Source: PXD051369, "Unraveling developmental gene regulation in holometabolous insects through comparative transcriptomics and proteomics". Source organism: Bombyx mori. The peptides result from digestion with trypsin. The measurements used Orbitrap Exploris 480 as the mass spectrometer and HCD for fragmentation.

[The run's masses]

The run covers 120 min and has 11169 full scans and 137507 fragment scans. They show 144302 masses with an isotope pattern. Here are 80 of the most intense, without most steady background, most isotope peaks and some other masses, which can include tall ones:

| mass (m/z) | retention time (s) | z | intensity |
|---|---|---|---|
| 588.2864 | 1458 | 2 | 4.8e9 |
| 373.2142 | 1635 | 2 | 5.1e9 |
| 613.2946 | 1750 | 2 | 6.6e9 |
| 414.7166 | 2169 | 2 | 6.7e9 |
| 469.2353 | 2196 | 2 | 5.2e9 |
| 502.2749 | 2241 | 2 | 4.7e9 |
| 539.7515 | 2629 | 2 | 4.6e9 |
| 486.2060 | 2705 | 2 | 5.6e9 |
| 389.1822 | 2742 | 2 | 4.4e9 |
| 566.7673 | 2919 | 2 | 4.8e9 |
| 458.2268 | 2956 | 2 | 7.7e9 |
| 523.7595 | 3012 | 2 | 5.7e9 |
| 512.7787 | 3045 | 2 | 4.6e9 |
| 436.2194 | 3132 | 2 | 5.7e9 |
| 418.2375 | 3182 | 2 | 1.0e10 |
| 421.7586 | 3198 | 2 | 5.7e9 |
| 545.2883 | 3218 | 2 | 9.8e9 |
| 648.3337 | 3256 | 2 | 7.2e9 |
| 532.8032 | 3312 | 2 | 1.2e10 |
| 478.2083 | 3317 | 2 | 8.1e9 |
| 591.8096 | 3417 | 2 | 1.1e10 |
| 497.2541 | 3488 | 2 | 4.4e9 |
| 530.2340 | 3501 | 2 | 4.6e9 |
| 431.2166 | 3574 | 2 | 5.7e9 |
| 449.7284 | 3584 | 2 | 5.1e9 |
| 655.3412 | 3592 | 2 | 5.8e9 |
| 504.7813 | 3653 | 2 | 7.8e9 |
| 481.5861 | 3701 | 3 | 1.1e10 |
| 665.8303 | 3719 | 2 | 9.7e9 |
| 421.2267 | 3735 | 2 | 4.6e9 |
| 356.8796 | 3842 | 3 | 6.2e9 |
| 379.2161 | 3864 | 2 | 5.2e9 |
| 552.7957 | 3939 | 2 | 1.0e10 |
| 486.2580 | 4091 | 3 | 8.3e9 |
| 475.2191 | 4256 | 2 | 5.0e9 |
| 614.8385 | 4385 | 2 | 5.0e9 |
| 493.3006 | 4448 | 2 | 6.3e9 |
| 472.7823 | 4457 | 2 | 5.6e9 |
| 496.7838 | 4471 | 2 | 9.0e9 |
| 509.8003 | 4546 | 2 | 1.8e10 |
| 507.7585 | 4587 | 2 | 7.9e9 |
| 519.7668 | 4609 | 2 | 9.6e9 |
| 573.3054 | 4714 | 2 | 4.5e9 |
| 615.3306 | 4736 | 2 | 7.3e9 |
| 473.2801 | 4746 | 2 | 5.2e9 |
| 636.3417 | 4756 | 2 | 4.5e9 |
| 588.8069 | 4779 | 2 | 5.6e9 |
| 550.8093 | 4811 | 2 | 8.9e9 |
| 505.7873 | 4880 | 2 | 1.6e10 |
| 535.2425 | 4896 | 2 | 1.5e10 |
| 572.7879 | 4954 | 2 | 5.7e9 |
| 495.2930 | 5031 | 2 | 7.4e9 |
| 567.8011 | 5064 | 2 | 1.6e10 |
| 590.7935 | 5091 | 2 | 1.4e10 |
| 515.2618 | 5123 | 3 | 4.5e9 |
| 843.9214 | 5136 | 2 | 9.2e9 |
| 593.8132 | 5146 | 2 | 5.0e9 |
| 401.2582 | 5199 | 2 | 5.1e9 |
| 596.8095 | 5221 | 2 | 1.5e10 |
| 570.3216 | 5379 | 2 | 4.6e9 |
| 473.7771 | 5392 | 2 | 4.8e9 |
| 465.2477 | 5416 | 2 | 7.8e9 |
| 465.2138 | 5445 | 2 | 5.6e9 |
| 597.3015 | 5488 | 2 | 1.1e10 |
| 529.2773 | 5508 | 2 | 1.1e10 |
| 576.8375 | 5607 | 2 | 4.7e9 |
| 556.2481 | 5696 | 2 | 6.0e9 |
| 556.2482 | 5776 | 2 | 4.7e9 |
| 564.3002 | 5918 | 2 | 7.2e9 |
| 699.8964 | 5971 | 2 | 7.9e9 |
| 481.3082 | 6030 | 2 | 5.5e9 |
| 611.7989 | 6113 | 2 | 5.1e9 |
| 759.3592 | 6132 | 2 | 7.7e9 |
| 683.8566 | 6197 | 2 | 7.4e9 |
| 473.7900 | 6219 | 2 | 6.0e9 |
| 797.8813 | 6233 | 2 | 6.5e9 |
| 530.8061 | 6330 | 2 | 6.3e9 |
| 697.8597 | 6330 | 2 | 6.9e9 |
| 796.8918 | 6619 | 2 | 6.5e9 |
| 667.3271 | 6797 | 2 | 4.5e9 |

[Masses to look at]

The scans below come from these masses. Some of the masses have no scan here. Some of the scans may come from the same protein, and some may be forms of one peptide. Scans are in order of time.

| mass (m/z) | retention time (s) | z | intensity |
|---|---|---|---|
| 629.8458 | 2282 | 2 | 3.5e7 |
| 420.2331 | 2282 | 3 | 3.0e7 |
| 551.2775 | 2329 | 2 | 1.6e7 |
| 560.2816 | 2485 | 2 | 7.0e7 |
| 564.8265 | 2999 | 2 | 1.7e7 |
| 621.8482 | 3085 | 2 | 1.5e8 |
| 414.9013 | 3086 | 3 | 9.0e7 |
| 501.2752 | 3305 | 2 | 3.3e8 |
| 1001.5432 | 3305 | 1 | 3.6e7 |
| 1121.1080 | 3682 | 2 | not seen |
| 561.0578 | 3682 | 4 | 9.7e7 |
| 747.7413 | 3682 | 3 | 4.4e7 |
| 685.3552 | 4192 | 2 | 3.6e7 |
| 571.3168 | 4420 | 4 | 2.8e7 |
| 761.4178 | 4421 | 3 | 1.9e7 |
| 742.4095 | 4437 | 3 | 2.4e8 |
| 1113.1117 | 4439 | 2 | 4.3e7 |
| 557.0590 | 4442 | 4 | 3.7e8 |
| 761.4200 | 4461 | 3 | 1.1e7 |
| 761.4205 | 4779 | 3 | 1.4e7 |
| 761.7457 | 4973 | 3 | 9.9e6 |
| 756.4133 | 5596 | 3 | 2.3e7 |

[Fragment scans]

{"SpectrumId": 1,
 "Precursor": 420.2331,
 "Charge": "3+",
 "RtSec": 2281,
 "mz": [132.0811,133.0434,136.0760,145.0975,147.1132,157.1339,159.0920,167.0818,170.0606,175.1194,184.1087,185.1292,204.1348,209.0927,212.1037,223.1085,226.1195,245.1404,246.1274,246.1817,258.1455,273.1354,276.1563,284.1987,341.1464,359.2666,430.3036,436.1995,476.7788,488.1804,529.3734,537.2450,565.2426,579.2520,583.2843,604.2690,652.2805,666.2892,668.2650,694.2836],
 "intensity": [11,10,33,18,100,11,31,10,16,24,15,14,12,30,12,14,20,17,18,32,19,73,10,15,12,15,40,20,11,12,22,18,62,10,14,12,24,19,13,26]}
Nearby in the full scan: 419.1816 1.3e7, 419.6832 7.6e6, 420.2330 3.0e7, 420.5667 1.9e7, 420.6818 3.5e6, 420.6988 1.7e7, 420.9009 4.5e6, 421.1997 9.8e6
Annotation: 147.1132 y1, 246.1817 y2, 359.2666 y3, 430.3036 y4, 529.3734 y5, 583.2843 b5, 226.1195 b2-NH3, 284.1987 internal-VAL, 341.1464 internal-PNE, 488.1804 internal-PNEM(ox)
Rank 1: NKPNEM(ox)VALVK (0.99)
From: Apolipophorins (A0A8R2AHC4)

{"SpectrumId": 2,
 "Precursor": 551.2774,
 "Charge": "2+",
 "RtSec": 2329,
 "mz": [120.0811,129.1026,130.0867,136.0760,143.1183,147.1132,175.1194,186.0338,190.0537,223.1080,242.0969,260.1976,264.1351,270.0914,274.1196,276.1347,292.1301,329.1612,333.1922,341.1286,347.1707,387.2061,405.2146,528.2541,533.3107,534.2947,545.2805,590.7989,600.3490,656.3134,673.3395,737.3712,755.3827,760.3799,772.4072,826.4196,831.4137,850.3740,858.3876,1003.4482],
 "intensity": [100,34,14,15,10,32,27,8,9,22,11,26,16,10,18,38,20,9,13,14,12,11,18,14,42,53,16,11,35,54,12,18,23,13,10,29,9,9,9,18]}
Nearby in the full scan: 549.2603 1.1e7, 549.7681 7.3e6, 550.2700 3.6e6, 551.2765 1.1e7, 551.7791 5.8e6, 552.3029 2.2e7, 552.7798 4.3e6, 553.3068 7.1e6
Annotation: 175.1194 y1, 545.2805 y5, 656.3134 y6, 755.3827 y7, 826.4196 y8, 276.1347 b3, 347.1707 b4, 528.2541 y5-NH3, 329.1612 b4-H2O, 120.0811 imm F
Rank 1: AGFAVQ(-nh3)GNAQR (0.35); or AGFAVQGN(-nh3)AQR (0.25); or AGFAVQGNAQ(-nh3)R (0.10)
The fragments leave the site open.
From: Apolipophorins (A0A8R2AHC4), if the peptide is right

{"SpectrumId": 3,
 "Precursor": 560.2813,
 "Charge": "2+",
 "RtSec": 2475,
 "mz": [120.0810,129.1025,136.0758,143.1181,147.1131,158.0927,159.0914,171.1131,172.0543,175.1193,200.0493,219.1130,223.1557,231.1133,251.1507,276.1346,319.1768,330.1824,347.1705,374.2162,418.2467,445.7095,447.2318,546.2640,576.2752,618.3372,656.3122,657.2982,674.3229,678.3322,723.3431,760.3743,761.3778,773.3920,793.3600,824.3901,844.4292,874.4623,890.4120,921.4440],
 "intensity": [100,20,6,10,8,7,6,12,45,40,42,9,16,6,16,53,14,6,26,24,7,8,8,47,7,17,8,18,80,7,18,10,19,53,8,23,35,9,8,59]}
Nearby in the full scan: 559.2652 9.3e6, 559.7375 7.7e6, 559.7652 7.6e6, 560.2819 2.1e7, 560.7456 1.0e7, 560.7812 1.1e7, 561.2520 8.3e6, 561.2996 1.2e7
Annotation: 175.1193 y1, 374.2162 y3, 546.2640 y5, 674.3229 y6, 773.3920 y7, 844.4292 y8, 276.1346 b3, 347.1705 b4, 158.0927 y1-NH3, 657.2982 y6-NH3, 319.1768 a4, 143.1181 internal-AV-CO, 171.1131 internal-AV, 219.1130 internal-FA, 120.0810 imm F
Rank 1: AGFAVQGN(deam)AQR (0.98)
From: Apolipophorins (A0A8R2AHC4)

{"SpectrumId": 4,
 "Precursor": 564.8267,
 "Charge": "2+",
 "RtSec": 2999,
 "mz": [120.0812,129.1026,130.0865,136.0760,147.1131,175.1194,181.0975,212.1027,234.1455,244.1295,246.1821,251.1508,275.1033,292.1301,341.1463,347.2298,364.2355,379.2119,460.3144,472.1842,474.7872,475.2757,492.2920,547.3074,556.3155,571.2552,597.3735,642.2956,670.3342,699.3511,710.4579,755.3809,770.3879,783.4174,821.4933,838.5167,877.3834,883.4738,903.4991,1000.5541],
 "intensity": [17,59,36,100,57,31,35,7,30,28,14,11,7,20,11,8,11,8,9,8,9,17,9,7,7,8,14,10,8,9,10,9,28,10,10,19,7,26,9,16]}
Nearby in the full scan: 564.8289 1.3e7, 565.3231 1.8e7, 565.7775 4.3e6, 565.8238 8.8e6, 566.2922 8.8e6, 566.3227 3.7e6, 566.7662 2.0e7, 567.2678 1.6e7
Annotation: 147.1131 y1, 246.1821 y2, 903.4991 y8, 1000.5541 y9, 699.3511 b6, 770.3879 b7, 883.4738 b8, 129.1026 y1-H2O, 130.0865 y1-NH3, 292.1301 b5-NH3^2+, 556.3155 precursor-NH3^2+, 341.1463 internal-PNE, 472.1842 internal-PNEM, 571.2552 internal-PNEMV, 642.2956 internal-PNEMVA
Rank 1: KPNEMVALVK (0.99)
From: Apolipophorins (A0A8R2AHC4)

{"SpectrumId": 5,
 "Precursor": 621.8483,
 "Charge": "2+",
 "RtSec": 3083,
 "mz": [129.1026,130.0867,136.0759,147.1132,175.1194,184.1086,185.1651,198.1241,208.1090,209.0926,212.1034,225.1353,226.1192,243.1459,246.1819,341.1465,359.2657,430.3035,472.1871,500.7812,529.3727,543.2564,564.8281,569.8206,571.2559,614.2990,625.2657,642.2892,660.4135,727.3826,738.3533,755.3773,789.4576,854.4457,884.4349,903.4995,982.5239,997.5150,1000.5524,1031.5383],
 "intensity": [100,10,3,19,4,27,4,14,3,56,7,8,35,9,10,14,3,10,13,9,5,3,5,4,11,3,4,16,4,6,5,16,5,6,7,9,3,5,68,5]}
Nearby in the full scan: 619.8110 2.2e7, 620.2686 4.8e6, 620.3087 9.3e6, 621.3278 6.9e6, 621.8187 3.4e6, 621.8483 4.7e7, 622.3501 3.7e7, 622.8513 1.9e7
Compared with scan 1, the neutral mass is about 16.00 Da lighter. The peaks in common include that scan's y1, y2, y3, y4 and y5.
Annotation: 147.1132 y1, 246.1819 y2, 359.2657 y3, 430.3035 y4, 529.3727 y5, 660.4135 y6, 789.4576 y7, 903.4995 y8, 1000.5524 y9, 500.7812 y9^2+, 564.8281 y10^2+, 243.1459 b2, 884.4349 b8, 997.5150 b9, 129.1026 y1-H2O, 130.0867 y1-NH3, 225.1353 b2-H2O, 226.1192 b2-NH3, 184.1086 internal-PN-CO, 212.1034 internal-PN, 341.1465 internal-PNE, 472.1871 internal-PNEM, 571.2559 internal-PNEMV, 642.2892 internal-PNEMVA
Rank 1: NKPNEMVALVK (0.99)
From: Apolipophorins (A0A8R2AHC4)

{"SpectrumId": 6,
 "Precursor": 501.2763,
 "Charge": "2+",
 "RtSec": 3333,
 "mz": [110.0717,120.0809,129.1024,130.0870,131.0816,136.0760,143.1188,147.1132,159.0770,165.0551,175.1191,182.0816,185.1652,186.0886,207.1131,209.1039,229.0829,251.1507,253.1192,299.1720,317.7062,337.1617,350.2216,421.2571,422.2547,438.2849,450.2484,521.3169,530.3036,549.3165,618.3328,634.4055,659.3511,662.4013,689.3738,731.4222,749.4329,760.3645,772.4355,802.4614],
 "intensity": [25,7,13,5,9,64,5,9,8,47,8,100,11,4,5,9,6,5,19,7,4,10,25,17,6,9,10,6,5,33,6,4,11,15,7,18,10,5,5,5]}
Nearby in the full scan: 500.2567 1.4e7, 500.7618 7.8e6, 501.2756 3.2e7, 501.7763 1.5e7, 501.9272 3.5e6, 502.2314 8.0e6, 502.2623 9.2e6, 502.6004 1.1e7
Annotation: 182.0816 y1, 253.1192 y2, 350.2216 b3, 421.2571 b4, 549.3165 b5, 662.4013 b6, 749.4329 b7, 731.4222 b7-H2O, 802.4614 b8-H2O, 185.1652 a2, 634.4055 a6, 131.0816 internal-SA-CO, 159.0770 internal-SA, 209.1039 internal-HA, 251.1507 internal-LH, 337.1617 internal-HAQ, 450.2484 internal-LHAQ, 110.0717 imm H, 136.0760 imm Y
Rank 1: VLHAQISAY (0.99)
From: Apolipophorins (A0A8R2AHC4)

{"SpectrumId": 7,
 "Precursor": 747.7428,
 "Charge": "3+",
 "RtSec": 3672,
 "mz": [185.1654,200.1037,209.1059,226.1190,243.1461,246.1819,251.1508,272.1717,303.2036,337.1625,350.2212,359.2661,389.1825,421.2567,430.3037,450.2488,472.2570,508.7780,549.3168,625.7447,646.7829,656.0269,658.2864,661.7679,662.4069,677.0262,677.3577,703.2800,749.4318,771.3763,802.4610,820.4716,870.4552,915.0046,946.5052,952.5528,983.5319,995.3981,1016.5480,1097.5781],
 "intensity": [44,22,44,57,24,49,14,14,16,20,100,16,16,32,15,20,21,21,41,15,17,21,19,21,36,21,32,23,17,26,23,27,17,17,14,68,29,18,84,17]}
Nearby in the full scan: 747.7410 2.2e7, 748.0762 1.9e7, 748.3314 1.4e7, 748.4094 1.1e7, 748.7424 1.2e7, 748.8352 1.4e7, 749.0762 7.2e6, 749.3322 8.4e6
Compared with scan 1, the neutral mass is about 982.53 Da heavier. The peaks in common include scan 1's y2, y3 and y4.
Annotation: 246.1819 y2, 359.2661 y3, 430.3037 y4, 1016.5480 y9, 508.7780 y9^2+, 946.5052 y17^2+, 677.0262 y18^3+, 350.2212 b3, 421.2567 b4, 549.3168 b5, 662.4069 b6, 749.4318 b7, 820.4716 b8, 983.5319 b9, 1097.5781 b10, 952.5528 y9-CH4SO, 802.4610 b8-H2O, 185.1654 a2, 200.1037 internal-AQ, 209.1059 internal-HA, 243.1461 internal-NK, 251.1508 internal-LH, 337.1625 internal-HAQ, 450.2488 internal-LHAQ, 658.2864 internal-PNEM(ox)VA, 677.3577 y18^3+ iso1
Rank 1: VLHAQISAYNKPNEM(ox)VALVK (0.99)
From: Apolipophorins (A0A8R2AHC4)

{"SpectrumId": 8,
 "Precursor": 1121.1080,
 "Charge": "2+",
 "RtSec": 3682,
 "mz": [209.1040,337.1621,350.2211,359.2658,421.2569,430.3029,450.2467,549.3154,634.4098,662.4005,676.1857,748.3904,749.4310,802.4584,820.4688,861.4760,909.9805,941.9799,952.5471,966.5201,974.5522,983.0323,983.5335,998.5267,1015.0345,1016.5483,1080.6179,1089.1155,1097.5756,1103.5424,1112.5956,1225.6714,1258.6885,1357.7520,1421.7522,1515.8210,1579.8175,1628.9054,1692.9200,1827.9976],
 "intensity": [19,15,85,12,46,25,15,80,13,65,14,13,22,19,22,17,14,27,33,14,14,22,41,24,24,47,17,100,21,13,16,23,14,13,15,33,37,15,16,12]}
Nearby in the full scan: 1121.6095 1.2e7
Same neutral mass as scan 7, at another charge and at about the same time. Shared peaks include scan 7's b6, b7, b8, b9, b10, y3, y4 and y9.
Annotation: 359.2658 y3, 430.3029 y4, 1016.5483 y9, 1258.6885 y11, 1421.7522 y12, 1579.8175 y14, 1015.0345 y18^2+, 350.2211 b3, 421.2569 b4, 549.3154 b5, 662.4005 b6, 749.4310 b7, 820.4688 b8, 983.5335 b9, 1097.5756 b10, 1225.6714 b11, 941.9799 b17^2+, 998.5267 b18^2+, 952.5471 y9-CH4SO, 1357.7520 y12-CH4SO, 1515.8210 y14-CH4SO, 1628.9054 y15-CH4SO, 1827.9976 y17-CH4SO, 983.0323 y18-CH4SO^2+, 802.4584 b8-H2O, 634.4098 a6, 1089.1155 precursor-CH4SO^2+, 1112.5956 precursor-NH3^2+, 209.1040 internal-HA, 337.1621 internal-HAQ, 450.2467 internal-LHAQ
Rank 1: VLHAQISAYNKPNEM(ox)VALVK (0.99)
From: Apolipophorins (A0A8R2AHC4)

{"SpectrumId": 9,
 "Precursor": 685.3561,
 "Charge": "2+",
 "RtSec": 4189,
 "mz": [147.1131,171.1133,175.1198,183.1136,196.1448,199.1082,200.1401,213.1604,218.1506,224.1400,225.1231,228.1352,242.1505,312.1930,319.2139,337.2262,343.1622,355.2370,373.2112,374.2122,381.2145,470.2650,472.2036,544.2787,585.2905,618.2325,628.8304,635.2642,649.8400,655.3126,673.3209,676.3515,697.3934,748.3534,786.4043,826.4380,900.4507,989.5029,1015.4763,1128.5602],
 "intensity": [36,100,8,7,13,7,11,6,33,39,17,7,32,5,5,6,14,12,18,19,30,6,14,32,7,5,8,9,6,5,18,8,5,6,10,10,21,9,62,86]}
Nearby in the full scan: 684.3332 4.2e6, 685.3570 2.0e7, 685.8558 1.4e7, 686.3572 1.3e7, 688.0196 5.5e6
Annotation: 147.1131 y1, 218.1506 y2, 381.2145 y3, 544.2787 y4, 673.3209 y5, 786.4043 y6, 900.4507 y7, 1015.4763 y8, 1128.5602 y9, 628.8304 y10^2+, 242.1505 b2, 355.2370 b3, 470.2650 b4, 697.3934 b6, 826.4380 b7, 989.5029 b8, 200.1401 y2-H2O, 655.3126 y5-H2O, 224.1400 b2-H2O, 225.1231 b2-NH3, 337.2262 b3-H2O, 676.3515 precursor-H2O^2+, 228.1352 internal-NL, 343.1622 internal-IDN, 472.2036 internal-DNLE
Rank 1: (ac)-AKIDNLEYYAK (0.85)
From: Apolipophorins (A0A8R2AHC4)

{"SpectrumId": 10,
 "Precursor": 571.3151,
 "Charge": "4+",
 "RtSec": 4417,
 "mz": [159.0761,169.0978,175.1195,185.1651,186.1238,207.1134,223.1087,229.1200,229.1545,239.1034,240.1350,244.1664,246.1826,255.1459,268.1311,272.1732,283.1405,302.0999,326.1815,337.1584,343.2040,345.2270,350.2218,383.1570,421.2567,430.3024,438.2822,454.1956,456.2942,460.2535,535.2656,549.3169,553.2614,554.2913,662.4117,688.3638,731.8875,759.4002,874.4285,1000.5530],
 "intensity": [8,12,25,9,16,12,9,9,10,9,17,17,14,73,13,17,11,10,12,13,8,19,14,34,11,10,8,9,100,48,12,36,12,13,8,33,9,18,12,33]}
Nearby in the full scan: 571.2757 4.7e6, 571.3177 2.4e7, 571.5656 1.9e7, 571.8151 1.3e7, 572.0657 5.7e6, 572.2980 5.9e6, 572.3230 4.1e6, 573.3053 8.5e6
Annotation: 246.1826 y2, 430.3024 y4, 1000.5530 y9, 731.8875 y12^2+, 350.2218 b3, 421.2567 b4, 549.3169 b5, 229.1545 y2-NH3, 185.1651 a2
Rank 1: VLHAQISAYNK(cam)PNEMVALVK (0.35)
From: Apolipophorins (A0A8R2AHC4), if the peptide is right

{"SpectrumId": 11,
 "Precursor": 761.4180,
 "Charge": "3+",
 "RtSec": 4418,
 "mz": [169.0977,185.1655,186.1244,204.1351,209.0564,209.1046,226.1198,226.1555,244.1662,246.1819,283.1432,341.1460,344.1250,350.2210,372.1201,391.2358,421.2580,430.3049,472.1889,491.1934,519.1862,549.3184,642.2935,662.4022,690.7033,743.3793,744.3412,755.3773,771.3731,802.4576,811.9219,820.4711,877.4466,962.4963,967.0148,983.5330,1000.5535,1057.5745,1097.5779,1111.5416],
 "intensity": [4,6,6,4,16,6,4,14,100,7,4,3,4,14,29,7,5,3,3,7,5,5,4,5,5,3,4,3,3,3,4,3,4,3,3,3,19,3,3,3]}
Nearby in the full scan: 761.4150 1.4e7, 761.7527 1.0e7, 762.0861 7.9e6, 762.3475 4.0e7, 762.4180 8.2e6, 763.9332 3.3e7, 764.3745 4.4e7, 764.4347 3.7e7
Relative to scan 7, the neutral mass is about 41.03 Da heavier. The peaks in common include scan 7's b4, b5, b6, b8, b9, b10, y2 and y4. Moved by the same mass, divided by the ion's charge: that scan's y17^2+ to 967.0148, y18^3+ to 690.7033.
Annotation: 246.1819 y2, 430.3049 y4, 1000.5535 y9, 967.0148 y17^2+, 690.7033 y18^3+, 350.2210 b3, 421.2580 b4, 549.3184 b5, 662.4022 b6, 820.4711 b8, 983.5330 b9, 1097.5779 b10, 811.9219 b14^2+, 877.4466 b15^2+, 962.4963 b17^2+, 802.4576 b8-H2O, 185.1655 a2, 341.1460 internal-PNE, 472.1889 internal-PNEM, 642.2935 internal-PNEMVA
Rank 1: VLHAQISAYNK(cam)PNEMVALVK (0.70)
From: Apolipophorins (A0A8R2AHC4), if the peptide is right

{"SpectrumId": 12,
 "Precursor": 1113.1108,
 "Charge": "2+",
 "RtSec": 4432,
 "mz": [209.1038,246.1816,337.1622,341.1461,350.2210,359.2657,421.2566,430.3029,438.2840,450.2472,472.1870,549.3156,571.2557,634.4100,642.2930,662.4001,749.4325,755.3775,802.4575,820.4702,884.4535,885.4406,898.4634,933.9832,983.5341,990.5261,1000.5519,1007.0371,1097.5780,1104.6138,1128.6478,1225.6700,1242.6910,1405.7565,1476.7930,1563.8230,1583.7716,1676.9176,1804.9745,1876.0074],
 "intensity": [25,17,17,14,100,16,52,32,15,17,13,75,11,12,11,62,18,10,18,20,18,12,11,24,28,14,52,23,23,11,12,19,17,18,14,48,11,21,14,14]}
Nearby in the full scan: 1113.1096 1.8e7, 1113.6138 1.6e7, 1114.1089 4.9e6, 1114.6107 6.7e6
Against scan 8, this peptide measures about 15.99 Da lighter. Shared peaks include that scan's b6, b7, b8, b9, b10, b11, y3 and y4. Moved by the same mass, divided by the ion's charge: that scan's b17^2+ to 933.9832, b18^2+ to 990.5261, y9 to 1000.5519, y11 to 1242.6910, y12 to 1405.7565.
Annotation: 246.1816 y2, 359.2657 y3, 430.3029 y4, 1000.5519 y9, 1128.6478 y10, 1242.6910 y11, 1405.7565 y12, 1476.7930 y13, 1563.8230 y14, 1676.9176 y15, 1804.9745 y16, 1876.0074 y17, 1007.0371 y18^2+, 350.2210 b3, 421.2566 b4, 549.3156 b5, 662.4001 b6, 749.4325 b7, 820.4702 b8, 983.5341 b9, 1097.5780 b10, 1225.6700 b11, 898.4634 b16^2+, 933.9832 b17^2+, 990.5261 b18^2+, 802.4575 b8-H2O, 634.4100 a6, 209.1038 internal-HA, 337.1622 internal-HAQ, 341.1461 internal-PNE, 450.2472 internal-LHAQ, 472.1870 internal-PNEM, 571.2557 internal-PNEMV, 642.2930 internal-PNEMVA
Rank 1: VLHAQISAYNKPNEMVALVK (0.99)
From: Apolipophorins (A0A8R2AHC4)

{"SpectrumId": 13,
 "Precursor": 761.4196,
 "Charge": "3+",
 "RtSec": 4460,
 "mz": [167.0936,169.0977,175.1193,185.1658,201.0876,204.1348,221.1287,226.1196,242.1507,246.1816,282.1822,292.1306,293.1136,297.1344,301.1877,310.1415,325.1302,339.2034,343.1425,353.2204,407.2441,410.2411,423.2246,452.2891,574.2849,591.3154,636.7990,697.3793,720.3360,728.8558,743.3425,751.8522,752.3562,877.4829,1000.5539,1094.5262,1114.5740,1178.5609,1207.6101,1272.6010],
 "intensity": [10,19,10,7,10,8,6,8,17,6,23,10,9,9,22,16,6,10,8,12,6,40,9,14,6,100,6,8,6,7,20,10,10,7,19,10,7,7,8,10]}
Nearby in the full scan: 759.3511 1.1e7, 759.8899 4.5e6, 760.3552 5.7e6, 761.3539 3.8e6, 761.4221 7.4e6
Annotation: 246.1816 y2, 1000.5539 y9, 407.2441 b3, 877.4829 b8, 185.1658 a2
Rank 1: VLH(cam)AQISAYNKPNEMVALVK (0.30); or (cam)-VLHAQISAYNKPNEMVALVK (0.10)
The fragments leave the site open.
From: Apolipophorins (A0A8R2AHC4), if the peptide is right

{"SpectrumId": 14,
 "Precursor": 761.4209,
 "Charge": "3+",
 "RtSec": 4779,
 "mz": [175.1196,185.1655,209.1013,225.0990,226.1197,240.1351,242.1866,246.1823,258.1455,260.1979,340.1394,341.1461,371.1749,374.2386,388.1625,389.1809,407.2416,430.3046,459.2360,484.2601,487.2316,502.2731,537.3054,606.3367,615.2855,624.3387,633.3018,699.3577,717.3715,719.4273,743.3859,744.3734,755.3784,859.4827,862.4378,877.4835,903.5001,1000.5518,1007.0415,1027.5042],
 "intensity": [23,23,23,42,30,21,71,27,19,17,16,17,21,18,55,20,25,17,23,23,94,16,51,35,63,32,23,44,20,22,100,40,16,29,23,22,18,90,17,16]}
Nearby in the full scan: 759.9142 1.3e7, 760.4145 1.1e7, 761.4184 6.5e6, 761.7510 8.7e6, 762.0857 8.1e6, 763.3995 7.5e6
Annotation: 246.1823 y2, 430.3046 y4, 903.5001 y8, 1000.5518 y9, 1007.0415 y18^2+, 407.2416 b3, 606.3367 b5, 719.4273 b6, 877.4835 b8, 859.4827 b8-H2O, 242.1866 a2, 341.1461 internal-PNE
Rank 1: (cam)-VLHAQISAYNKPNEMVALVK (0.20); or VLH(cam)AQISAYNKPNEMVALVK (0.15)
The fragments leave the site open.
From: Apolipophorins (A0A8R2AHC4), if the peptide is right

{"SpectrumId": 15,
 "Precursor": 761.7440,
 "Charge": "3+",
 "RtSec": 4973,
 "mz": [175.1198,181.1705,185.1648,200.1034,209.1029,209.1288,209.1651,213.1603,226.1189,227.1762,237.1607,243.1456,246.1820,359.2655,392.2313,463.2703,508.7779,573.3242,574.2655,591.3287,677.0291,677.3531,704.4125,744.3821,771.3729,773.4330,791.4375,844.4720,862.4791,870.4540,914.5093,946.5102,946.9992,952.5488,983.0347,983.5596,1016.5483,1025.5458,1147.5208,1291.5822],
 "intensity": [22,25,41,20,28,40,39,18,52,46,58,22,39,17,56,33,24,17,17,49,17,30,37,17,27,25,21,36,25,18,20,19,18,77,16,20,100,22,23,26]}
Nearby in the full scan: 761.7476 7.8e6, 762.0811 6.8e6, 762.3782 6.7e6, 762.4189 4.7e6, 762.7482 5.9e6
Relative to scan 7, this peptide measures about 42.00 Da heavier. Shared peaks include scan 7's y2, y3, y9, y9^2+, y17^2+ and y18^3+. Moved by the same mass: scan 7's b3 to 392.2313, b4 to 463.2703, b5 to 591.3287, b6 to 704.4125, b7 to 791.4375.
Annotation: 246.1820 y2, 359.2655 y3, 1016.5483 y9, 508.7779 y9^2+, 946.5102 y17^2+, 677.0291 y18^3+, 392.2313 b3, 463.2703 b4, 591.3287 b5, 704.4125 b6, 791.4375 b7, 862.4791 b8, 1025.5458 b9, 952.5488 y9-CH4SO, 914.5093 y17-CH4SO^2+, 237.1607 b2-H2O, 773.4330 b7-H2O, 844.4720 b8-H2O, 227.1762 a2, 185.1648 internal-LV-CO, 200.1034 internal-AQ, 209.1029 internal-HA, 213.1603 internal-LV, 243.1456 internal-NK
Rank 1: (ac)-VLHAQISAYNKPNEM(ox)VALVK (0.85)
From: Apolipophorins (A0A8R2AHC4)

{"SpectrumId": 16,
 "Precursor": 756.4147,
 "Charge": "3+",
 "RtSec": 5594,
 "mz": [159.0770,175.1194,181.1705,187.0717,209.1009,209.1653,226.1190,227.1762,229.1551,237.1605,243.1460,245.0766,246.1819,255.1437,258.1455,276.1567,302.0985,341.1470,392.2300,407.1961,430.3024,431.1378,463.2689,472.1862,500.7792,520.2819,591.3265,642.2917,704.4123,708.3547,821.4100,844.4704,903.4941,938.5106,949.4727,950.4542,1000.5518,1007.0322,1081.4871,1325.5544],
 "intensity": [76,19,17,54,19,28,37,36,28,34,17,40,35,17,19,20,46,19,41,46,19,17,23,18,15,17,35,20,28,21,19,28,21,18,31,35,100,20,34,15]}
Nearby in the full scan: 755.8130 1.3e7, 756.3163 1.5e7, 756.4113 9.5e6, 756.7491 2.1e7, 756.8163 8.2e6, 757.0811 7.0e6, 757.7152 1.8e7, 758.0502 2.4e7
Annotation: 246.1819 y2, 430.3024 y4, 903.4941 y8, 1000.5518 y9, 500.7792 y9^2+, 938.5106 y17^2+, 1007.0322 y18^2+, 392.2300 b3, 463.2689 b4, 591.3265 b5, 704.4123 b6, 229.1551 y2-NH3, 237.1605 b2-H2O, 844.4704 b8-H2O, 227.1762 a2, 159.0770 internal-SA, 243.1460 internal-NK, 341.1470 internal-PNE, 472.1862 internal-PNEM, 642.2917 internal-PNEMVA
Rank 1: (ac)-VLHAQISAYNKPNEMVALVK (0.40)
From: Apolipophorins (A0A8R2AHC4), if the peptide is right

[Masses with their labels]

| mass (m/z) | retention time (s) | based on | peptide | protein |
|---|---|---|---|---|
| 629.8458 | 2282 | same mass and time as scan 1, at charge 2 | NKPNEM(ox)VALVK | Apolipophorins (A0A8R2AHC4) |
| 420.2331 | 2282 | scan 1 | NKPNEM(ox)VALVK | Apolipophorins (A0A8R2AHC4) |
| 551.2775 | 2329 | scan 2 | AGFAVQ(-nh3)GNAQR (only a guess) | Apolipophorins (A0A8R2AHC4), if the peptide is right |
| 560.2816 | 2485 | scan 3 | AGFAVQGN(deam)AQR | Apolipophorins (A0A8R2AHC4) |
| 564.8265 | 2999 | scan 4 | KPNEMVALVK | Apolipophorins (A0A8R2AHC4) |
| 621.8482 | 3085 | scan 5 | NKPNEMVALVK | Apolipophorins (A0A8R2AHC4) |
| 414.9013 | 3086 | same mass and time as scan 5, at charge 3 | NKPNEMVALVK | Apolipophorins (A0A8R2AHC4) |
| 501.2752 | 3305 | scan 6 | VLHAQISAY | Apolipophorins (A0A8R2AHC4) |
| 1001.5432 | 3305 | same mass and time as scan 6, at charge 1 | VLHAQISAY | Apolipophorins (A0A8R2AHC4) |
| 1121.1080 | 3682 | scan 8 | VLHAQISAYNKPNEM(ox)VALVK | Apolipophorins (A0A8R2AHC4) |
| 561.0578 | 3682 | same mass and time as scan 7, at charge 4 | VLHAQISAYNKPNEM(ox)VALVK | Apolipophorins (A0A8R2AHC4) |
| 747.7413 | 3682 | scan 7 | VLHAQISAYNKPNEM(ox)VALVK | Apolipophorins (A0A8R2AHC4) |
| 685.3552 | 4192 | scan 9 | (ac)-AKIDNLEYYAK | Apolipophorins (A0A8R2AHC4) |
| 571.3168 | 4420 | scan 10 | VLHAQISAYNK(cam)PNEMVALVK (only a guess) | Apolipophorins (A0A8R2AHC4), if the peptide is right |
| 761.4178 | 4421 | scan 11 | VLHAQISAYNK(cam)PNEMVALVK (uncertain) | Apolipophorins (A0A8R2AHC4), if the peptide is right |
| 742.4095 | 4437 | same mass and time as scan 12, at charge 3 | VLHAQISAYNKPNEMVALVK | Apolipophorins (A0A8R2AHC4) |
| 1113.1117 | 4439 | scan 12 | VLHAQISAYNKPNEMVALVK | Apolipophorins (A0A8R2AHC4) |
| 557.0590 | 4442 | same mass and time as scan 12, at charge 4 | VLHAQISAYNKPNEMVALVK | Apolipophorins (A0A8R2AHC4) |
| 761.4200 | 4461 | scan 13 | VLH(cam)AQISAYNKPNEMVALVK (only a guess) | Apolipophorins (A0A8R2AHC4), if the peptide is right |
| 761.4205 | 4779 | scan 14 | (cam)-VLHAQISAYNKPNEMVALVK (only a guess) | Apolipophorins (A0A8R2AHC4), if the peptide is right |
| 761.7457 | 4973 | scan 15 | (ac)-VLHAQISAYNKPNEM(ox)VALVK | Apolipophorins (A0A8R2AHC4) |
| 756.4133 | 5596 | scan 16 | (ac)-VLHAQISAYNKPNEMVALVK (only a guess) | Apolipophorins (A0A8R2AHC4), if the peptide is right |

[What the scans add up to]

- Scans 1, 3, 4, 5, 6, 7, 8, 9, 12 and 15: 6 peptides of Apolipophorins (A0A8R2AHC4). These scans cover residues 1055-1096 of its 3317 residues. Scans 2, 10, 11, 13, 14 and 16 may belong here too.